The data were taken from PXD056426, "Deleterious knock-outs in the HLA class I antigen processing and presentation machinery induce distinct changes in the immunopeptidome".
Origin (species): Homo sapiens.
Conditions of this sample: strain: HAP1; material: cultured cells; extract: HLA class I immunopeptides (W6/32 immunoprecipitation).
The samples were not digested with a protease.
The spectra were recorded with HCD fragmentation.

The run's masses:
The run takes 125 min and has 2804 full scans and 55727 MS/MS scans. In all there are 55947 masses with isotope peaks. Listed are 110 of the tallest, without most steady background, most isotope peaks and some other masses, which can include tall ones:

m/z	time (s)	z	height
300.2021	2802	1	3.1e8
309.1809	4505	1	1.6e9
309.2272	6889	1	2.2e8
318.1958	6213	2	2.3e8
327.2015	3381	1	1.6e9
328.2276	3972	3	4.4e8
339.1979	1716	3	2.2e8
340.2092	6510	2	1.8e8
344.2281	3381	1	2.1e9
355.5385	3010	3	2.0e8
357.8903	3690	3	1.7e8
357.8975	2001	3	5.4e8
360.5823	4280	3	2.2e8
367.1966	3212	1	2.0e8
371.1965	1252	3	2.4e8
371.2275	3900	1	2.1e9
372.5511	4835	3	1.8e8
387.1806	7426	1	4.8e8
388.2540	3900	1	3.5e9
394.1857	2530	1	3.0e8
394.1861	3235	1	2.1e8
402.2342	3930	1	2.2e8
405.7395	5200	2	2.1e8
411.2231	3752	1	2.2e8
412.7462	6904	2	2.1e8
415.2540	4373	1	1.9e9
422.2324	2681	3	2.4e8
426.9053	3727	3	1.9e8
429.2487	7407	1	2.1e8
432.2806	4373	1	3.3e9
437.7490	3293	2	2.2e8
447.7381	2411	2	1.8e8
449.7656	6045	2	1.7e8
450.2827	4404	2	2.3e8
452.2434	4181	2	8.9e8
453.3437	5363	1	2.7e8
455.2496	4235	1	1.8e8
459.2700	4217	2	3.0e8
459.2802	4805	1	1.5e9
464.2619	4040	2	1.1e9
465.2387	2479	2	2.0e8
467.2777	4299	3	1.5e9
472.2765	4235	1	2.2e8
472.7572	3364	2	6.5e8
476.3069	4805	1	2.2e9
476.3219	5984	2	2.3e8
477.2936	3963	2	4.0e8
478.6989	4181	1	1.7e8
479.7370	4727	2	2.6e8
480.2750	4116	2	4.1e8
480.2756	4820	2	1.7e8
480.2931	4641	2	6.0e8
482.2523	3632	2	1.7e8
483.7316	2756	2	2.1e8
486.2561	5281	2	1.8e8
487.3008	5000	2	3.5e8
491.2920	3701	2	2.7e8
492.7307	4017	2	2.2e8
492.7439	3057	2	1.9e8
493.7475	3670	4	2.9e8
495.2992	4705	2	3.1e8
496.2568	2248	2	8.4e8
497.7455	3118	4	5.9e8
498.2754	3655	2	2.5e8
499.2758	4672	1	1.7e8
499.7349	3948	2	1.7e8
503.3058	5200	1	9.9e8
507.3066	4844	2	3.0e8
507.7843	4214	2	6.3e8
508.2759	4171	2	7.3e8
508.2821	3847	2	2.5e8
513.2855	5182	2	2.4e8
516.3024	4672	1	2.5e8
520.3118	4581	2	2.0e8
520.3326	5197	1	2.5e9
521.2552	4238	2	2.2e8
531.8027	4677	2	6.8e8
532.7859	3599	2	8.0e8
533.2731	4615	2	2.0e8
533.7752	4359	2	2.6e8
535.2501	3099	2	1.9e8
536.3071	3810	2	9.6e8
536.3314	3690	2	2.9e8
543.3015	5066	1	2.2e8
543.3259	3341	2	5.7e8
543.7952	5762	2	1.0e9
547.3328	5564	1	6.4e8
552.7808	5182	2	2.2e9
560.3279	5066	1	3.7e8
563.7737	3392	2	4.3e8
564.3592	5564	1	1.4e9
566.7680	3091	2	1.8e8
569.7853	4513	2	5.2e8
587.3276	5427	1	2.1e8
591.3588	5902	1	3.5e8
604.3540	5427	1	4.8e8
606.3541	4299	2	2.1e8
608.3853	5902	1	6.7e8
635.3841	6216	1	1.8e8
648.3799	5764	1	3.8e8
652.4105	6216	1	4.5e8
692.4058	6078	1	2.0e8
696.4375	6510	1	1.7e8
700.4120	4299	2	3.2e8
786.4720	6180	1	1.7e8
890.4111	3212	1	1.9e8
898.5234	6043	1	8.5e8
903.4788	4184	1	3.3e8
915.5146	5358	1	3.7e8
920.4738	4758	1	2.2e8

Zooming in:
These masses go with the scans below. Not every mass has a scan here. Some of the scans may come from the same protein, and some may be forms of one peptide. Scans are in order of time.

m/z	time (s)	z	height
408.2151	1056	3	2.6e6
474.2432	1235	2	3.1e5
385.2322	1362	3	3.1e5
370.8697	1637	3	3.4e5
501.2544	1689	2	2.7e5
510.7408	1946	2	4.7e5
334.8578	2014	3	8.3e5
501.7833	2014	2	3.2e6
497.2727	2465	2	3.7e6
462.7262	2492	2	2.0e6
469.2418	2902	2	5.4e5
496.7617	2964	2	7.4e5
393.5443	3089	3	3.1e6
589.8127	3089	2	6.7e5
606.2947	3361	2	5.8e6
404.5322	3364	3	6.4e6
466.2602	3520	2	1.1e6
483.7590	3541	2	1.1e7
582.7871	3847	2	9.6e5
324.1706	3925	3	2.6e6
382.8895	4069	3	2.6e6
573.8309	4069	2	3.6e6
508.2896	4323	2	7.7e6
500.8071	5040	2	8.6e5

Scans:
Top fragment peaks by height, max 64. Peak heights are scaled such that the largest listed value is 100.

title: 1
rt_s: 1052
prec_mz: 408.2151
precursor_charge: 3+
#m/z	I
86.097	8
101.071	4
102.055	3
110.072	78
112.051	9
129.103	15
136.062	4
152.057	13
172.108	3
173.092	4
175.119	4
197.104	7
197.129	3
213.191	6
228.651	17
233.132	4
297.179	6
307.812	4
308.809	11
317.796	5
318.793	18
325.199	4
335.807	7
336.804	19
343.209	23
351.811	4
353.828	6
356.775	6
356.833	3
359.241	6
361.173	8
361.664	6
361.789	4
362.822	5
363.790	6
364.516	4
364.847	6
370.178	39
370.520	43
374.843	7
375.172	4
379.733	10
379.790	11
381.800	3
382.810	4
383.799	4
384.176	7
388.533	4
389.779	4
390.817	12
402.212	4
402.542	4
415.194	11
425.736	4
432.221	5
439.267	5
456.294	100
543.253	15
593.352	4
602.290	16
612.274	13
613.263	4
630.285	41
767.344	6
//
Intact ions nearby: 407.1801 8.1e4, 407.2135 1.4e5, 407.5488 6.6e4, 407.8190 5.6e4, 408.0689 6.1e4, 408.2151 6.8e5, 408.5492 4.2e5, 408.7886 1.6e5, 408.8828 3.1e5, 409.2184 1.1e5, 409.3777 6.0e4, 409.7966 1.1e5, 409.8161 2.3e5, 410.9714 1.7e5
First choice: REEQSHPARL
Certainty: near certain
Fragment assignments: 359.241 y3, 456.294 y4, 228.651 y4^2, 593.352 y5, 297.179 y5^2, 415.194 b3, 543.253 b4, 630.285 b5, 767.344 b6, 384.176 b6^2, 439.267 y4-17, 612.274 b5-18, 613.263 b5-17, 375.172 b6-18^2, 602.290 a5, 402.212 precursor-18^3, 402.542 precursor-17^3, 325.199 int. PAR, 86.097 imm L/I, 101.071 imm Q, 102.055 imm E, 110.072 imm H

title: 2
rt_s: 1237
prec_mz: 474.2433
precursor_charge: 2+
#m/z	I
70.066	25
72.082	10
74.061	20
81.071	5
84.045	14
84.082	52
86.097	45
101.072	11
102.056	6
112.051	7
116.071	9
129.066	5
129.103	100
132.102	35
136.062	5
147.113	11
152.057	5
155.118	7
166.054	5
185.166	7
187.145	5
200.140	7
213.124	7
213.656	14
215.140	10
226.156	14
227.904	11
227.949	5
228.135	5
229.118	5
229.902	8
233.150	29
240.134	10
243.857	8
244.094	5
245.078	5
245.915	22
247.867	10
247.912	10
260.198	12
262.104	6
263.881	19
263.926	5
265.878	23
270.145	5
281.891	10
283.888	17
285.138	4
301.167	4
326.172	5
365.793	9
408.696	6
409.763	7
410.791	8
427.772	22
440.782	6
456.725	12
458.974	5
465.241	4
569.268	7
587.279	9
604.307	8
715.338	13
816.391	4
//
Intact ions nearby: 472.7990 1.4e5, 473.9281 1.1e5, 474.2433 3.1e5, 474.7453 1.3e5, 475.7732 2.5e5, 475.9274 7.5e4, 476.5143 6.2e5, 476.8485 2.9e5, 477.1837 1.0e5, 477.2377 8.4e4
First choice: KEGQGSQTL
Certainty: very likely
Fragment assignments: 132.102 y1, 233.150 y2, 587.279 b6, 715.338 b7, 816.391 b8, 408.696 b8^2, 215.140 y2-18, 240.134 b2-18, 569.268 b6-18, 285.138 b6-18^2, 465.241 precursor-18^2, 74.061 imm T, 84.045 imm E-18, 84.082 imm K-17, 86.097 imm L/I, 101.072 imm Q, 102.056 imm E

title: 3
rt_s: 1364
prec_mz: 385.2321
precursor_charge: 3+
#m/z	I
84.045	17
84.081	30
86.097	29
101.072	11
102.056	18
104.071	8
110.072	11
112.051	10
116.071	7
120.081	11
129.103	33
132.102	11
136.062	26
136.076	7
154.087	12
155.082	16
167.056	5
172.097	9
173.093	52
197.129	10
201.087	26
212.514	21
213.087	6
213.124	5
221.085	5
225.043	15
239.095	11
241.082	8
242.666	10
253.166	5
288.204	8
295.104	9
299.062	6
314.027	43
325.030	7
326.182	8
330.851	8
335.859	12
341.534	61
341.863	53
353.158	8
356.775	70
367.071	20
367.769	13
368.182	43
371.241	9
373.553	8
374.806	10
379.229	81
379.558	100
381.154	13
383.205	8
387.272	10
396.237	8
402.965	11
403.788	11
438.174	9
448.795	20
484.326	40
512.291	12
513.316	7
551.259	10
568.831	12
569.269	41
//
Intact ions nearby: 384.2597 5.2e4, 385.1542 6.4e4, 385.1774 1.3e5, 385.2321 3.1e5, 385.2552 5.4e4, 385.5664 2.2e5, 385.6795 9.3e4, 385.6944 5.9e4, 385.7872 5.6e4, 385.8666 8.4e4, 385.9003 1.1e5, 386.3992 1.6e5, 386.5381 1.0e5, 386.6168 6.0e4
First choice: QEQRKPVRL
Certainty: near certain
Fragment assignments: 132.102 y1, 288.204 y2, 387.272 y3, 484.326 y4, 242.666 y4^2, 448.795 y7^2, 513.316 y8^2, 241.082 b2-17, 101.072 a1, 379.229 precursor-18^3, 379.558 precursor-17^3, 84.045 imm E-18, 84.081 imm K-17, 86.097 imm L/I, 102.056 imm E

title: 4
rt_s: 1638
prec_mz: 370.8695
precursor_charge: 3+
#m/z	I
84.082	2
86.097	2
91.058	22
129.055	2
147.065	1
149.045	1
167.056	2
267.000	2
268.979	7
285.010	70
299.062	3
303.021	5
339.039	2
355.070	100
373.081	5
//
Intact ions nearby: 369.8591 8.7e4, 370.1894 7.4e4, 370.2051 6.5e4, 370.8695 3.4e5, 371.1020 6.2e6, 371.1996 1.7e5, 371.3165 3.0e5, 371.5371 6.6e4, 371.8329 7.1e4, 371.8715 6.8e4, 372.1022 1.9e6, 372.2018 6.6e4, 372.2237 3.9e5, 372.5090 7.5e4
First choice: KEEEVHARL
Certainty: toss-up
Fragment assignments: 84.082 imm K-17, 86.097 imm L/I

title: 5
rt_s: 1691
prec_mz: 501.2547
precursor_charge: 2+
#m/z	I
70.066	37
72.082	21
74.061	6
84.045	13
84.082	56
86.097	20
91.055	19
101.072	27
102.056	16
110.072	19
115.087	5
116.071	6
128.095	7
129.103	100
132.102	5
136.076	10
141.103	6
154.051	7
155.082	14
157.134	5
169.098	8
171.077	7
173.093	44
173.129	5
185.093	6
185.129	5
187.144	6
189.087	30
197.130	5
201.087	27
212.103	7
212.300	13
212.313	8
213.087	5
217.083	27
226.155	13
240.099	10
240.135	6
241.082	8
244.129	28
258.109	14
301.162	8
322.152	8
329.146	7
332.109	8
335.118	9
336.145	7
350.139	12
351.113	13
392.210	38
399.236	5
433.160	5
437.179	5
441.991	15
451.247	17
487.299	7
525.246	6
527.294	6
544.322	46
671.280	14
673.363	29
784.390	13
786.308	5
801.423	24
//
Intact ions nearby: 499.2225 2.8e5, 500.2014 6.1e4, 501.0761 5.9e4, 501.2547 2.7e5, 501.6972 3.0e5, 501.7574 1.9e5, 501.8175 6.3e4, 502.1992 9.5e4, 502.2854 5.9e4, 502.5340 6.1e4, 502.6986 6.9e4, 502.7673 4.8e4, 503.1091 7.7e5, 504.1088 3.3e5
First choice: AEQEGARQL
Certainty: very likely
Fragment assignments: 132.102 y1, 487.299 y4, 544.322 y5, 673.363 y6, 801.423 y7, 201.087 b2, 329.146 b3, 399.236 y3-17, 527.294 y5-17, 784.390 y7-17, 392.210 y7-18^2, 173.093 a2, 240.099 int. EGA-18, 258.109 int. EGA, 84.045 imm E-18, 86.097 imm L/I, 101.072 imm Q, 102.056 imm E
Likely co-fragmented peptide: SEDPSHPSM(+15.99)/2 at m/z 501.70, with 217.083 b2, 332.109 b3, 350.139 y3, 671.280 y6, 786.308 y7

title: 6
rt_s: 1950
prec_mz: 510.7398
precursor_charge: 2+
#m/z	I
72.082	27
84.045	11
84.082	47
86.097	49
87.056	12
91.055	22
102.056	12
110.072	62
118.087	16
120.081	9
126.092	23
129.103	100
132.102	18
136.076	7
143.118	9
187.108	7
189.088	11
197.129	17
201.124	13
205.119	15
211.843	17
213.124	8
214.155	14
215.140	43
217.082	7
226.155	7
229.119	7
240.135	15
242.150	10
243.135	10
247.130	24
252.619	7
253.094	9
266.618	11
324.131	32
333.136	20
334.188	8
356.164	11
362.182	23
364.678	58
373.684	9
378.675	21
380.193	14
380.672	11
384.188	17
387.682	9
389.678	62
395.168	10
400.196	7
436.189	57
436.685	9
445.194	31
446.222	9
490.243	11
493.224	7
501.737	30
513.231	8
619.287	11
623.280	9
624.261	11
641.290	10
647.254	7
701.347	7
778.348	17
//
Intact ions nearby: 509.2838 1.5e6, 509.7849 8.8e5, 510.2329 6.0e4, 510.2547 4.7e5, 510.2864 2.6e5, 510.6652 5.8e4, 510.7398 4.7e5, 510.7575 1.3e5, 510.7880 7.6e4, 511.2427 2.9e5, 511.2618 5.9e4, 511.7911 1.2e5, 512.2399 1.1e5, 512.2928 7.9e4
First choice: ELHQEHDL
Certainty: near certain
Fragment assignments: 132.102 y1, 247.130 y2, 384.188 y3, 513.231 y4, 641.290 y5, 778.348 y6, 389.678 y6^2, 446.222 y7^2, 243.135 b2, 380.193 b3, 387.682 b6^2, 445.194 b7^2, 229.119 y2-18, 623.280 y5-18, 624.261 y5-17, 380.672 y6-18^2, 362.182 b3-18, 490.243 b4-18, 619.287 b5-18, 378.675 b6-18^2, 436.189 b7-18^2, 436.685 b7-17^2, 102.056 a1, 215.140 a2, 501.737 precursor-18^2, 253.094 int. HD, 395.168 int. HQE, 84.045 imm E-18, 86.097 imm L/I, 110.072 imm H

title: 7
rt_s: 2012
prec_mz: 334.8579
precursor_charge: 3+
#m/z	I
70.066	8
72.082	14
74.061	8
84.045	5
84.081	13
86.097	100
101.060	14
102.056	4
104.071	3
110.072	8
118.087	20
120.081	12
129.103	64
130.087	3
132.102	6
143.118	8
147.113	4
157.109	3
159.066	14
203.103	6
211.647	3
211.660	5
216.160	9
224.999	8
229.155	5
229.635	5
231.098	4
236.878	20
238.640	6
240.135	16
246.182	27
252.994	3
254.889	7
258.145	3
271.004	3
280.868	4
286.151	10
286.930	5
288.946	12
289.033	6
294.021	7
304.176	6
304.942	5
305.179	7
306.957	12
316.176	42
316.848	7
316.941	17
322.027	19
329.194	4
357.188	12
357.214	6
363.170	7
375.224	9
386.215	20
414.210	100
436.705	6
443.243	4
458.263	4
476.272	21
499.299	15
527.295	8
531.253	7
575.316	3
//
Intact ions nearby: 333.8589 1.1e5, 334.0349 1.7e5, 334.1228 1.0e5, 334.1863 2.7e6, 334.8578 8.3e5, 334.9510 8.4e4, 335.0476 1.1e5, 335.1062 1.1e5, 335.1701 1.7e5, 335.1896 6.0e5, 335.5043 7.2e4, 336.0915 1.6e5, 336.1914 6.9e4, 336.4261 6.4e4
First choice: REAGITEKV
Certainty: near certain
Fragment assignments: 118.087 y1, 246.182 y2, 375.224 y3, 476.272 y4, 238.640 y4^2, 286.151 b2, 357.188 b3, 414.210 b4, 527.295 b5, 443.243 b8^2, 229.155 y2-17, 357.214 y3-18, 458.263 y4-18, 229.635 y4-18^2, 329.194 a3, 386.215 a4, 499.299 a5, 203.103 int. TE-28, 231.098 int. TE, 240.135 int. EK-18, 258.145 int. EK, 72.082 imm V, 74.061 imm T, 84.045 imm E-18, 84.081 imm K-17, 86.097 imm L/I, 102.056 imm E

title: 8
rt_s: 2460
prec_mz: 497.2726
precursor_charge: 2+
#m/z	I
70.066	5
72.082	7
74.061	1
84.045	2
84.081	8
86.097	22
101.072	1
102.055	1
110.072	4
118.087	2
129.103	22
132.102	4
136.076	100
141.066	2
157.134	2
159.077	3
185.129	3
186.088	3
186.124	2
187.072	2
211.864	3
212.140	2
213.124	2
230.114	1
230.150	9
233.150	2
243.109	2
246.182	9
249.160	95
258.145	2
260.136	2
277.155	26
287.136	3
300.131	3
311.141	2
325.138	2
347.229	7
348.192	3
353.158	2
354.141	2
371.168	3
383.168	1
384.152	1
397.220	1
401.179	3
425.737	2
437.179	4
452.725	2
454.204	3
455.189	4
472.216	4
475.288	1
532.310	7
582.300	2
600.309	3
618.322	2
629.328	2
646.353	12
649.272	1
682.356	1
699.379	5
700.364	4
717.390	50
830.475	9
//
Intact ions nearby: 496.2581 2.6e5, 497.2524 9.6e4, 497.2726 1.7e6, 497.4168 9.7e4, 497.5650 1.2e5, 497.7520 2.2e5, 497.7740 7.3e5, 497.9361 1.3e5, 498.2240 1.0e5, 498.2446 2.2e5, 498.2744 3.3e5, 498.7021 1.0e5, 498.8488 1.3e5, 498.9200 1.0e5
First choice: YLANGQTKV
Certainty: near certain
Fragment assignments: 118.087 y1, 246.182 y2, 347.229 y3, 475.288 y4, 532.310 y5, 646.353 y6, 717.390 y7, 830.475 y8, 277.155 b2, 348.192 b3, 258.145 y5-17^2, 629.328 y6-17, 699.379 y7-18, 700.364 y7-17, 249.160 a2, 157.134 int. LA-28, 185.129 int. LA, 186.088 int. AN, 212.140 int. TK-18, 230.114 int. QT, 230.150 int. TK, 243.109 int. ANG, 287.136 int. GQT, 300.131 int. NGQ, 371.168 int. ANGQ, 401.179 int. NGQT, 72.082 imm V, 74.061 imm T, 84.045 imm Q-17, 84.081 imm K-17, 86.097 imm L/I, 101.072 imm Q, 136.076 imm Y

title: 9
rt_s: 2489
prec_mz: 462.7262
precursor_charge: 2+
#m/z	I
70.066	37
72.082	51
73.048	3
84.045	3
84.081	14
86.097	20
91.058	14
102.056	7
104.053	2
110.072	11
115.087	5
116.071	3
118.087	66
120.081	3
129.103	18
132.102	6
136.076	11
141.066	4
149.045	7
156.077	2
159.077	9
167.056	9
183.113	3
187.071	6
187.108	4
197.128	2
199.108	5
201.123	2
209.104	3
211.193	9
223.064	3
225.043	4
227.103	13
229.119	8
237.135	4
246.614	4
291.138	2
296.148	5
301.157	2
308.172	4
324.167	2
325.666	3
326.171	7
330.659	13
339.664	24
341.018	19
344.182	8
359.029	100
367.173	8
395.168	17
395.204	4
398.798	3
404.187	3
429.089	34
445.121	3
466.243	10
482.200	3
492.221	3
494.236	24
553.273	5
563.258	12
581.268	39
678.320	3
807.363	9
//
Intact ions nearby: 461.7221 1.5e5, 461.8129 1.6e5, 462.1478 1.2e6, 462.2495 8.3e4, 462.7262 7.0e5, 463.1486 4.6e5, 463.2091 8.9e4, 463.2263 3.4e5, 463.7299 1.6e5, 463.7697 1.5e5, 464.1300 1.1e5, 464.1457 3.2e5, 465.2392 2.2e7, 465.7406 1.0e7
First choice: GEAHVSPEV
Certainty: near certain
Fragment assignments: 118.087 y1, 344.182 y3, 187.071 b2, 395.168 b4, 494.236 b5, 581.268 b6, 291.138 b6^2, 678.320 b7, 339.664 b7^2, 807.363 b8, 404.187 b8^2, 229.119 y2-18, 326.171 y3-18, 563.258 b6-18, 330.659 b7-18^2, 159.077 a2, 367.173 a4, 466.243 a5, 553.273 a6, 187.108 int. VS, 199.108 int. PE-28, 209.104 int. AH, 227.103 int. PE, 237.135 int. HV, 308.172 int. AHV, 324.167 int. HVS, 395.204 int. AHVS, 70.066 imm P, 72.082 imm V, 84.045 imm E-18, 102.056 imm E, 110.072 imm H

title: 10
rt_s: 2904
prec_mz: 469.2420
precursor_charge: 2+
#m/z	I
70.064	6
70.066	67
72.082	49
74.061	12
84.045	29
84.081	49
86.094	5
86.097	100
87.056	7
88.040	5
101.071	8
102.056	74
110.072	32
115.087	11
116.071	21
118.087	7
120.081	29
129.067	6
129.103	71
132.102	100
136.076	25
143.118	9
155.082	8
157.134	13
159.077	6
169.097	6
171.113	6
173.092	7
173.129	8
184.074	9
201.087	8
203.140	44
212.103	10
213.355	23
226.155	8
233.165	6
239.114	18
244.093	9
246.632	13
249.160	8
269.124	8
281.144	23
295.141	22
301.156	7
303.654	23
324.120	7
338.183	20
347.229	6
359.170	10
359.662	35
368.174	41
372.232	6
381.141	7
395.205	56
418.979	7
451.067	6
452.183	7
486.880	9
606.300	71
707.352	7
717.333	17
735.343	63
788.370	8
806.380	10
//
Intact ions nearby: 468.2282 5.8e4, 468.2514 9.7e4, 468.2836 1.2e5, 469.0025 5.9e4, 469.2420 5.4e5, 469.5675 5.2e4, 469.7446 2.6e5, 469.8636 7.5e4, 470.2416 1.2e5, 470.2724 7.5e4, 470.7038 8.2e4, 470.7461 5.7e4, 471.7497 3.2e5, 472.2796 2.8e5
First choice: HTVGPNEAL
Certainty: near certain
Fragment assignments: 132.102 y1, 203.140 y2, 239.114 b2, 338.183 b3, 395.205 b4, 246.632 b5^2, 606.300 b6, 303.654 b6^2, 735.343 b7, 368.174 b7^2, 806.380 b8, 295.141 b6-17^2, 717.333 b7-18, 359.170 b7-18^2, 359.662 b7-17^2, 788.370 b8-18, 707.352 a7, 155.082 int. GP, 173.092 int. EA-28, 201.087 int. EA, 212.103 int. PN, 244.093 int. NE, 269.124 int. GPN, 70.066 imm P, 72.082 imm V, 74.061 imm T, 84.045 imm E-18, 86.097 imm L/I, 87.056 imm N, 102.056 imm E, 110.072 imm H

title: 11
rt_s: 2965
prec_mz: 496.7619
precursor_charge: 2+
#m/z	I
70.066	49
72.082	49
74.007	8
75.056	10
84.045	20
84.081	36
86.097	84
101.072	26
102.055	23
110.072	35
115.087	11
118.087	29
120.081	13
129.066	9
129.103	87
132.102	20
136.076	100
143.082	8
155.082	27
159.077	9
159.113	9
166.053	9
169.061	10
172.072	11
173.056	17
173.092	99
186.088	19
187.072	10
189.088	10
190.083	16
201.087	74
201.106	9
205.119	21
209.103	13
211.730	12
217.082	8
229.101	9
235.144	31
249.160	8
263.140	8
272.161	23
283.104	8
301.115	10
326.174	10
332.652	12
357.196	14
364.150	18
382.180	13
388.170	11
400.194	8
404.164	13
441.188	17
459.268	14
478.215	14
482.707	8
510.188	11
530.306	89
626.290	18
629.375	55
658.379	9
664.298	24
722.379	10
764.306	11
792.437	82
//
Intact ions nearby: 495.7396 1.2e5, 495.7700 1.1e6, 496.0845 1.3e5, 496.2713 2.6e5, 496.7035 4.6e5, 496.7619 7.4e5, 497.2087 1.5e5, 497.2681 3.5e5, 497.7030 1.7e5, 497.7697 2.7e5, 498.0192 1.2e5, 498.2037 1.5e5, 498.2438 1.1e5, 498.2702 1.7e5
First choice: AEYVARNGL
Certainty: near certain
Fragment assignments: 132.102 y1, 459.268 y4, 530.306 y5, 629.375 y6, 792.437 y7, 201.087 b2, 364.150 b3, 173.092 a2, 172.072 int. NG, 235.144 int. YV-28, 263.140 int. YV, 72.082 imm V, 84.045 imm E-18, 86.097 imm L/I, 102.055 imm E, 136.076 imm Y

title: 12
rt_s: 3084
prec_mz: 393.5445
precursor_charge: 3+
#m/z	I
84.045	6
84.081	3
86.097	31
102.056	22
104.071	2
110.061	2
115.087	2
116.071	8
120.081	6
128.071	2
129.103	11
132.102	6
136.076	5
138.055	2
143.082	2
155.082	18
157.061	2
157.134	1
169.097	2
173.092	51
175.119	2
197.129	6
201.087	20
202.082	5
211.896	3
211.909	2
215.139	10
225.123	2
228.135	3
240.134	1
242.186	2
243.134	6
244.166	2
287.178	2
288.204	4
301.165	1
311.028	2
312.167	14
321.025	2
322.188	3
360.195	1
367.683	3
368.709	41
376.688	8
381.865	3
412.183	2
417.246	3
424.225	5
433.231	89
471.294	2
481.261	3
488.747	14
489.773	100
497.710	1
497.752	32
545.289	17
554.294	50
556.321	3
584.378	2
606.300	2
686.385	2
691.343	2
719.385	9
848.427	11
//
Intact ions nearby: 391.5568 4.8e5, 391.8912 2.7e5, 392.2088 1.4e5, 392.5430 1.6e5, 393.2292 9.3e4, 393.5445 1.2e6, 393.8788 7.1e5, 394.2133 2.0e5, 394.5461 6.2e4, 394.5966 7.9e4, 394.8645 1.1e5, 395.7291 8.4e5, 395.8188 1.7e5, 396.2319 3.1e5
First choice: AEIEYRERL
Certainty: near certain
Fragment assignments: 132.102 y1, 288.204 y2, 417.246 y3, 287.178 y4^2, 368.709 y5^2, 433.231 y6^2, 489.773 y7^2, 554.294 y8^2, 201.087 b2, 556.321 y4-17, 719.385 y5-17, 360.195 y5-17^2, 848.427 y6-17, 424.225 y6-18^2, 481.261 y7-17^2, 545.289 y8-18^2, 173.092 a2, 215.139 int. EI-28, 225.123 int. EI-18, 243.134 int. EI, 84.045 imm E-18, 86.097 imm L/I, 102.056 imm E, 136.076 imm Y

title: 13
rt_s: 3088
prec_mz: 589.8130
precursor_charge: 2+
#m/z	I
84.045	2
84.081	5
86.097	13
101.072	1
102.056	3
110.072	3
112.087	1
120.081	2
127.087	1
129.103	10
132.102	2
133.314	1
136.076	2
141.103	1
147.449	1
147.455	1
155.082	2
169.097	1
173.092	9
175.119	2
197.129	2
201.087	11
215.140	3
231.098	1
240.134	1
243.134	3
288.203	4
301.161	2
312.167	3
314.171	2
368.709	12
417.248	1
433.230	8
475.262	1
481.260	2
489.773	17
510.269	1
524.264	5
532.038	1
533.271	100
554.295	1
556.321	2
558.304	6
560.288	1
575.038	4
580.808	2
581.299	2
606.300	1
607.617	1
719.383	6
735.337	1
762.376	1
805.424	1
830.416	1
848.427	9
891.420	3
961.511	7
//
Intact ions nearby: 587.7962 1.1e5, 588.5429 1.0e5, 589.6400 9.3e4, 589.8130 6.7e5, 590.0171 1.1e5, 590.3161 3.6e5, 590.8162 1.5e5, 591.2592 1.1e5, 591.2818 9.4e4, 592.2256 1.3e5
The same neutral mass as scan 12, at another charge and at about the same time. Recurring here: that scan's b2, y1, y2, y3, y5^2, y6^2, y7^2 and y8^2.
First choice: AEIEYRERL
Certainty: near certain
Fragment assignments: 132.102 y1, 288.203 y2, 417.248 y3, 368.709 y5^2, 433.230 y6^2, 489.773 y7^2, 554.295 y8^2, 201.087 b2, 314.171 b3, 762.376 b6, 891.420 b7, 524.264 b8^2, 556.321 y4-17, 719.383 y5-17, 848.427 y6-17, 961.511 y7-17, 481.260 y7-17^2, 173.092 a2, 580.808 precursor-18^2, 581.299 precursor-17^2, 215.140 int. EI-28, 243.134 int. EI, 84.045 imm E-18, 86.097 imm L/I, 102.056 imm E, 112.087 imm R-17, 136.076 imm Y

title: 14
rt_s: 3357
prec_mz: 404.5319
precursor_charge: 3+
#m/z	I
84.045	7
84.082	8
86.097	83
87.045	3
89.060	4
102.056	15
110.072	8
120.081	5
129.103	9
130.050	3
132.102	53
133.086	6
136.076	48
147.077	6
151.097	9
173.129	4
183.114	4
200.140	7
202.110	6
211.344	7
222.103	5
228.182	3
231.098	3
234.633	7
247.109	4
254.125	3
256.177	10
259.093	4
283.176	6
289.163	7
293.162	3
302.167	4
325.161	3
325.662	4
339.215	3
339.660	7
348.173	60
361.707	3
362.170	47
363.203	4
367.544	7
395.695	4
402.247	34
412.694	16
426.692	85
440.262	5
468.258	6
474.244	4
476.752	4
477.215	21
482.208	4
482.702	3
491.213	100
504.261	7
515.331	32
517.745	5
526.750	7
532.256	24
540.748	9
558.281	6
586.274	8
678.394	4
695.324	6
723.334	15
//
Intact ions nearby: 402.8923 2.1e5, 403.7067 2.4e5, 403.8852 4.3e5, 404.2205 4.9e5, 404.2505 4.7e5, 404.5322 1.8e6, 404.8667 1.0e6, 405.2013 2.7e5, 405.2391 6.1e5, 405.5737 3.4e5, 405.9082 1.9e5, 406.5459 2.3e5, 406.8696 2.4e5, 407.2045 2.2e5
First choice: RENWHEEVL
Certainty: near certain
Fragment assignments: 132.102 y1, 586.274 b4, 723.334 b5, 362.170 b5^2, 426.692 b6^2, 491.213 b7^2, 540.748 b8^2, 482.208 b7-18^2, 482.702 b7-17^2, 558.281 a4, 231.098 int. EE-28, 259.093 int. EE, 84.045 imm E-18, 86.097 imm L/I, 102.056 imm E, 110.072 imm H

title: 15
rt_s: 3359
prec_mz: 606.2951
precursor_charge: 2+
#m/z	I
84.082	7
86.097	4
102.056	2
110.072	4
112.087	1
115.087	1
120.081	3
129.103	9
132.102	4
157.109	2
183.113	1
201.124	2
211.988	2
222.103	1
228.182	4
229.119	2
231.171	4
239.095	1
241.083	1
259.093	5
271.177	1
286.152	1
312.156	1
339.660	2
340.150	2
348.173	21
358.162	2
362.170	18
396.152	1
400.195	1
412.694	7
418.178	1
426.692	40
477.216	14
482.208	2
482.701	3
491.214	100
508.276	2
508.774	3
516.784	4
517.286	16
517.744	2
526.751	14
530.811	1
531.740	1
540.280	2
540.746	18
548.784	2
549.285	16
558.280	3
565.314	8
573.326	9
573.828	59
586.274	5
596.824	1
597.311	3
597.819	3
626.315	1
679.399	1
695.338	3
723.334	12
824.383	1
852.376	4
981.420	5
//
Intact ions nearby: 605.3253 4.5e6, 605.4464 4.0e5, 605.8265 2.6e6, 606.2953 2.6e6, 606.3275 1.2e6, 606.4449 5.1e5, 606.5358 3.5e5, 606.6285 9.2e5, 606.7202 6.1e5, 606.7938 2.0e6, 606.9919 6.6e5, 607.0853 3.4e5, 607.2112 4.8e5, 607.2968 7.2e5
Same neutral mass as scan 14, at another charge and at about the same time. Recurring here: scan 14's b4, b5, b5^2, b6^2, b7^2, b8^2 and y1.
First choice: RENWHEEVL
Certainty: near certain
Fragment assignments: 132.102 y1, 231.171 y2, 626.315 y5, 286.152 b2, 400.195 b3, 586.274 b4, 723.334 b5, 362.170 b5^2, 852.376 b6, 426.692 b6^2, 981.420 b7, 491.214 b7^2, 540.746 b8^2, 418.178 b6-17^2, 482.208 b7-18^2, 482.701 b7-17^2, 531.740 b8-18^2, 558.280 a4, 695.338 a5, 824.383 a6, 201.124 int. EV-28, 229.119 int. EV, 241.083 int. EE-18, 259.093 int. EE, 340.150 int. EEV-18, 358.162 int. EEV, 396.152 int. HEE, 86.097 imm L/I, 102.056 imm E, 110.072 imm H, 112.087 imm R-17

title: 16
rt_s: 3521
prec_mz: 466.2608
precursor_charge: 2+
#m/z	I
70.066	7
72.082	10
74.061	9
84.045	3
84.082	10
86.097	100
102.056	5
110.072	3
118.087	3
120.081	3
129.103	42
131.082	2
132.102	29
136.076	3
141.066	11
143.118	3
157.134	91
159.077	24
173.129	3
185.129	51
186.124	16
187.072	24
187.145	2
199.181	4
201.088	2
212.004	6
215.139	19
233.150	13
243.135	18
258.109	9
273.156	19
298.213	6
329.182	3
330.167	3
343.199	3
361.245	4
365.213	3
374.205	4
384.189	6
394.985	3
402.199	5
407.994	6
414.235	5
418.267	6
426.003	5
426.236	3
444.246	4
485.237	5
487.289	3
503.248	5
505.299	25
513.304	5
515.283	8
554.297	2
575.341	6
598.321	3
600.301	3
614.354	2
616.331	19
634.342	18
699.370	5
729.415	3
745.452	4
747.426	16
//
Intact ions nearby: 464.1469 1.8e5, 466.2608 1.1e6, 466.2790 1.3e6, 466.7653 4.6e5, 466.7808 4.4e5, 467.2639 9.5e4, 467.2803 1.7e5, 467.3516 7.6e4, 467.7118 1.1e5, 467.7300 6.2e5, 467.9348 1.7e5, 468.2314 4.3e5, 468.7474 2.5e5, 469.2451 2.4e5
First choice: GEAVKDVTL
Certainty: near certain
Fragment assignments: 132.102 y1, 233.150 y2, 575.341 y5, 745.452 y7, 187.072 b2, 258.109 b3, 600.301 b6, 699.370 b7, 215.139 y2-18, 159.077 a2, 343.199 int. VKD, 414.235 int. AVKD, 444.246 int. KDVT, 72.082 imm V, 74.061 imm T, 84.045 imm E-18, 84.082 imm K-17, 86.097 imm L/I, 102.056 imm E

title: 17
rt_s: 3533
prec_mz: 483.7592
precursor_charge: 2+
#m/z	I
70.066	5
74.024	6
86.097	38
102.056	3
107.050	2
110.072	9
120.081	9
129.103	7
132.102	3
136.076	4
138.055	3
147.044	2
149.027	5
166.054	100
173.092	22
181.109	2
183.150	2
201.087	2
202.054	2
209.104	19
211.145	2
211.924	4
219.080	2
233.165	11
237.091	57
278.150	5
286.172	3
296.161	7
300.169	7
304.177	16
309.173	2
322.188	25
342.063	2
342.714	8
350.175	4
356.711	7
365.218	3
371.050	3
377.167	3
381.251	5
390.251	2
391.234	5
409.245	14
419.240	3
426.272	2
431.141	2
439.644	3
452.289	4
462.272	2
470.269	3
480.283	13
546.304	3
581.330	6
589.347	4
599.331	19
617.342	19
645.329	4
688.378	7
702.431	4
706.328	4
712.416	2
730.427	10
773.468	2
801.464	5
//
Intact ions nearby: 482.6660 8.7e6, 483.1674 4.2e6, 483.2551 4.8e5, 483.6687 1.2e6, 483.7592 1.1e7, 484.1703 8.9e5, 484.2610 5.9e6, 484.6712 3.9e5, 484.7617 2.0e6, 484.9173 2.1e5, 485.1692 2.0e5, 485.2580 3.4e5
First choice: HAIPPTLAM(+15.99)
Certainty: very likely
Fragment assignments: 166.054 y1, 237.091 y2, 350.175 y3, 645.329 y6, 209.104 b2, 322.188 b3, 419.240 b4, 617.342 b6, 309.173 b6^2, 730.427 b7, 801.464 b8, 102.056 y1-64, 173.092 y2-64, 219.080 y2-18, 581.330 y6-64, 304.177 b3-18, 599.331 b6-18, 300.169 b6-18^2, 712.416 b7-18, 356.711 b7-18^2, 181.109 a2, 589.347 a6, 702.431 a7, 773.468 a8, 183.150 int. IP-28, 211.145 int. IP, 278.150 int. PPT-18, 296.161 int. PPT, 409.245 int. IPPT, 480.283 int. PPTLA, 70.066 imm P, 86.097 imm L/I, 110.072 imm H

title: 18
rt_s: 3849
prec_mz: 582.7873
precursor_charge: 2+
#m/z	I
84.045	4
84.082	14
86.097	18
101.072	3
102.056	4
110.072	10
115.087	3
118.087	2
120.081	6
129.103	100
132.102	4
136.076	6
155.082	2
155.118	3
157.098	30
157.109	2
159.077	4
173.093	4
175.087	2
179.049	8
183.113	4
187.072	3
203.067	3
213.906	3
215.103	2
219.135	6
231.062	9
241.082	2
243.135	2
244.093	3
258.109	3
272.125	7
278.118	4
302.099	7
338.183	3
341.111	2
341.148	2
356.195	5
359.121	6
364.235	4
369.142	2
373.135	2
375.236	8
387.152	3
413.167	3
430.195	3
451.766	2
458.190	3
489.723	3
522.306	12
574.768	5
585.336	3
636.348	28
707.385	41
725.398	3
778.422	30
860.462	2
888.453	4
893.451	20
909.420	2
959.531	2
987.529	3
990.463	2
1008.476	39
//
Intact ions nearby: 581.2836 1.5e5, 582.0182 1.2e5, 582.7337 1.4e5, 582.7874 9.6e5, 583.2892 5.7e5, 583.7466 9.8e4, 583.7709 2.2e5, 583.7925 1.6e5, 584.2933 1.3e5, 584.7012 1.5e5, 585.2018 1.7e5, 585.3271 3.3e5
First choice: GVDDAANFRTV
Certainty: near certain
Fragment assignments: 118.087 y1, 219.135 y2, 375.236 y3, 522.306 y4, 636.348 y5, 707.385 y6, 778.422 y7, 893.451 y8, 1008.476 y9, 157.098 b2, 272.125 b3, 387.152 b4, 458.190 b5, 990.463 y9-18, 369.142 b4-18, 129.103 a2, 430.195 a5, 159.077 int. DA-28, 187.072 int. DA, 203.067 int. DD-28, 215.103 int. VD, 231.062 int. DD, 258.109 int. DAA, 302.099 int. DDA, 373.135 int. DDAA, 120.081 imm F

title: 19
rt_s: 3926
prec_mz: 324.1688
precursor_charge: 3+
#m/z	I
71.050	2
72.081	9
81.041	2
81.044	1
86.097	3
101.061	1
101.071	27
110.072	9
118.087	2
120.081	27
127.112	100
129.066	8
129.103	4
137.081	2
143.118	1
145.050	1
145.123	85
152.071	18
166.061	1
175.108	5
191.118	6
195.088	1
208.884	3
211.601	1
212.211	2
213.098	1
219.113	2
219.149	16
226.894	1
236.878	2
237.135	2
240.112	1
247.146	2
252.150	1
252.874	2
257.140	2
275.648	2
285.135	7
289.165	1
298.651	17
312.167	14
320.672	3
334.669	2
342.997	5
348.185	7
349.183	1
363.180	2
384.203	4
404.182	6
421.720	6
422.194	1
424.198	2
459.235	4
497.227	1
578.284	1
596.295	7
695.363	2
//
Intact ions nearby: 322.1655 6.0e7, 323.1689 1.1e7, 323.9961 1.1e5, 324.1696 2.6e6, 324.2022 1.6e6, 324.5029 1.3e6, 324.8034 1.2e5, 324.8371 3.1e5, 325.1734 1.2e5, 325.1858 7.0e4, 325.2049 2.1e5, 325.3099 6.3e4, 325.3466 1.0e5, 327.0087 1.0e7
First choice: GAFVHFHGV
Certainty: near certain
Fragment assignments: 118.087 y1, 175.108 y2, 312.167 y3, 459.235 y4, 596.295 y5, 298.651 y5^2, 695.363 y6, 348.185 y6^2, 421.720 y7^2, 129.066 b2, 101.071 a2, 384.203 int. FVH, 422.194 int. HFH, 72.081 imm V, 110.072 imm H, 120.081 imm F

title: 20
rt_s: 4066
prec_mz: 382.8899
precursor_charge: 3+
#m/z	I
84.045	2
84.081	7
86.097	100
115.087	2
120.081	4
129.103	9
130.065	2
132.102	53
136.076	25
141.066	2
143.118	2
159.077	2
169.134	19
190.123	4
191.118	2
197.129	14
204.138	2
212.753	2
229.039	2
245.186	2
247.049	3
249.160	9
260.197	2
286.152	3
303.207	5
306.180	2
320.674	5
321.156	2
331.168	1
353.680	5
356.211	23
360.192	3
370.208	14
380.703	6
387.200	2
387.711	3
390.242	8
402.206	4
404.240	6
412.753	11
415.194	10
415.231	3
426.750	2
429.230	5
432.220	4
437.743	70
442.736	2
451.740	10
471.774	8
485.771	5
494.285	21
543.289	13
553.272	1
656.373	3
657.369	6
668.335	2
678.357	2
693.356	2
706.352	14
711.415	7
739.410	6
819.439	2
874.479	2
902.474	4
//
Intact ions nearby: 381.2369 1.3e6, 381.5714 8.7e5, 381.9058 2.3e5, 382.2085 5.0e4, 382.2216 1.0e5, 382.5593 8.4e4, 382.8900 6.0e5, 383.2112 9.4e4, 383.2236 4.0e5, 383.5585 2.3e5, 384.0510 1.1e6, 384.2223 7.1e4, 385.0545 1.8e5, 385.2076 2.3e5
First choice: REEKPVYIL
Certainty: near certain
Fragment assignments: 132.102 y1, 245.186 y2, 286.152 b2, 415.194 b3, 543.289 b4, 320.674 b5^2, 739.410 b6, 370.208 b6^2, 902.474 b7, 451.740 b7^2, 390.242 y3-18, 442.736 b7-18^2, 387.200 a3, 711.415 a6, 874.479 a7, 169.134 int. PV-28, 197.129 int. PV, 360.192 int. PVY, 84.045 imm E-18, 84.081 imm K-17, 86.097 imm L/I, 136.076 imm Y

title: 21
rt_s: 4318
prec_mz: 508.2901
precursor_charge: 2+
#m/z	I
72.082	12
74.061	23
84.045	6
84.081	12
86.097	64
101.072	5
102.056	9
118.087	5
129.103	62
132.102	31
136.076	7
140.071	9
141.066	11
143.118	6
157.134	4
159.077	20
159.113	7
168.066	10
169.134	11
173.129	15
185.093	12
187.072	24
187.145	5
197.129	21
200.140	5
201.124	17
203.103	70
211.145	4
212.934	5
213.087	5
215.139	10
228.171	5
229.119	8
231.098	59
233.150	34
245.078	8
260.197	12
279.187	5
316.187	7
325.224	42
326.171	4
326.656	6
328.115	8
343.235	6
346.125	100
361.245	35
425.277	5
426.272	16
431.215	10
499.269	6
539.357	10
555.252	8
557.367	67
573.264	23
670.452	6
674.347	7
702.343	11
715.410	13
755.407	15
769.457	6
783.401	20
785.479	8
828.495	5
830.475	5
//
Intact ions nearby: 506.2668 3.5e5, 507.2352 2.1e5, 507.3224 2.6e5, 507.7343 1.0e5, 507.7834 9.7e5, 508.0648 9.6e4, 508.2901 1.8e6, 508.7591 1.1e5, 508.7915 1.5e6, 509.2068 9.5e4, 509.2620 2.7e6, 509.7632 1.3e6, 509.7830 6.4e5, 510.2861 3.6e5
First choice: TEDIPVKTL
Certainty: near certain
Fragment assignments: 132.102 y1, 233.150 y2, 361.245 y3, 557.367 y5, 279.187 y5^2, 670.452 y6, 785.479 y7, 231.098 b2, 346.125 b3, 215.139 y2-18, 343.235 y3-18, 539.357 y5-18, 213.087 b2-18, 328.115 b3-18, 74.061 a1, 203.103 a2, 169.134 int. PV-28, 197.129 int. PV, 201.124 int. DI-28, 211.145 int. IP, 228.171 int. VK, 229.119 int. DI, 245.078 int. ED, 325.224 int. PVK, 326.171 int. DIP, 426.272 int. PVKT, 72.082 imm V, 84.045 imm E-18, 84.081 imm K-17, 86.097 imm L/I, 102.056 imm E

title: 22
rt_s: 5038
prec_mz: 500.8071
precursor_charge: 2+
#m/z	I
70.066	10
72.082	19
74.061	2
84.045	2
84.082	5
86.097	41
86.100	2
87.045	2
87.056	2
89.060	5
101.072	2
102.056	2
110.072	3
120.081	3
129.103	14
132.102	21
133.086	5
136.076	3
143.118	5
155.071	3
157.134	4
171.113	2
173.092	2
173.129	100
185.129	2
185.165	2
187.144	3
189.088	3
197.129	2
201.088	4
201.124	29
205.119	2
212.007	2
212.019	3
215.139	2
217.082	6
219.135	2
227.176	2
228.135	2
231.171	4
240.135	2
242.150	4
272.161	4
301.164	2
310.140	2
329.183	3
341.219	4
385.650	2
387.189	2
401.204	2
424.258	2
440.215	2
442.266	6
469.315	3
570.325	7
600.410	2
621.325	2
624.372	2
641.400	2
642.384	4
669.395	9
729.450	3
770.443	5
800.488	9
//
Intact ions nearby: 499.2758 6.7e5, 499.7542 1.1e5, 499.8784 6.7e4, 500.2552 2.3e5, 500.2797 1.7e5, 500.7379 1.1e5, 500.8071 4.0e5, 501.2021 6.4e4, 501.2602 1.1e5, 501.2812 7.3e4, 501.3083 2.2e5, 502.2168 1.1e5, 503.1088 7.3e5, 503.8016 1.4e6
First choice: TVAELKQLV
Certainty: likely
Close rivals: SLAEKIQVL (long shot)
More than one sequence is compatible with the scan.
Fragment assignments, taking the likeliest candidate: 231.171 y2, 600.410 y5, 729.450 y6, 800.488 y7, 201.124 b2, 272.161 b3, 401.204 b4, 642.384 b6, 770.443 b7, 442.266 b8^2, 341.219 y3-18, 469.315 y4-18, 624.372 b6-18, 74.061 a1, 173.129 a2, 143.118 int. VA-28, 171.113 int. VA, 173.092 int. AE-28, 201.088 int. AE, 242.150 int. QL, 72.082 imm V, 84.045 imm E-18, 84.082 imm K-17, 86.097 imm L/I, 101.072 imm Q, 102.056 imm E

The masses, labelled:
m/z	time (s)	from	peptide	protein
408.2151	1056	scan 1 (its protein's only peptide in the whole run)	REEQSHPARL	NPRL2 (rests on one peptide)
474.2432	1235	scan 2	KEGQGSQTL	SLC30A9
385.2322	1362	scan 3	QEQRKPVRL	METTL13
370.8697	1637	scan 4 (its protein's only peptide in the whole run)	KEEEVHARL (uncertain)	KANSL1L, if the peptide is right (rests on one peptide)
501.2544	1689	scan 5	AEQEGARQL	ICAM5
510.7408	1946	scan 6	ELHQEHDL	CNOT1
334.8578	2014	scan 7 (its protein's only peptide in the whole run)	REAGITEKV	TPI1 (rests on one peptide)
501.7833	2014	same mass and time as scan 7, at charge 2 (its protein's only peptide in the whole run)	REAGITEKV	TPI1 (rests on one peptide)
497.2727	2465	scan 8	YLANGQTKV	TXNIP
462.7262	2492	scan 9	GEAHVSPEV	PHRF1
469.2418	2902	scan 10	HTVGPNEAL	FLOT2
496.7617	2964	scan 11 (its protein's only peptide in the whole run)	AEYVARNGL	SFSWAP (rests on one peptide)
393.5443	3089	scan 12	AEIEYRERL	SLC30A9
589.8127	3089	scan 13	AEIEYRERL	SLC30A9
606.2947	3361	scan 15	RENWHEEVL	TRRAP
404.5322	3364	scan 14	RENWHEEVL	TRRAP
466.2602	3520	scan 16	GEAVKDVTL	ICAM5
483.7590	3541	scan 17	HAIPPTLAM(+15.99)	CNOT1
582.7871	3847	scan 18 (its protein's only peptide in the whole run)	GVDDAANFRTV	MYO1B (rests on one peptide)
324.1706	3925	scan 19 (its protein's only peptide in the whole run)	GAFVHFHGV	ADIPOR2 (rests on one peptide)
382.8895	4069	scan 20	REEKPVYIL	CDH6
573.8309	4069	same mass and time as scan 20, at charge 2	REEKPVYIL	CDH6
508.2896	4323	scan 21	TEDIPVKTL	IARS1
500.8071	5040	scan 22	TVAELKQLV (uncertain)	-

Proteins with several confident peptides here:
- Scans 2, 12 and 13: 2 peptides of Proton-coupled zinc antiporter SLC30A9, mitochondrial (SLC30A9, Q6PML9). These scans cover residues 73-81 and 197-205 of its 568 residues.
- Scans 5 and 16: 2 peptides of Intercellular adhesion molecule 5 (ICAM5, Q9UMF0). These scans cover residues 292-300 and 477-485 of its 924 residues.
- Scans 6 and 17: 2 peptides of CCR4-NOT transcription complex subunit 1 (CNOT1, A5YKK6). These scans cover residues 1268-1275 and 1624-1632 of its 2376 residues.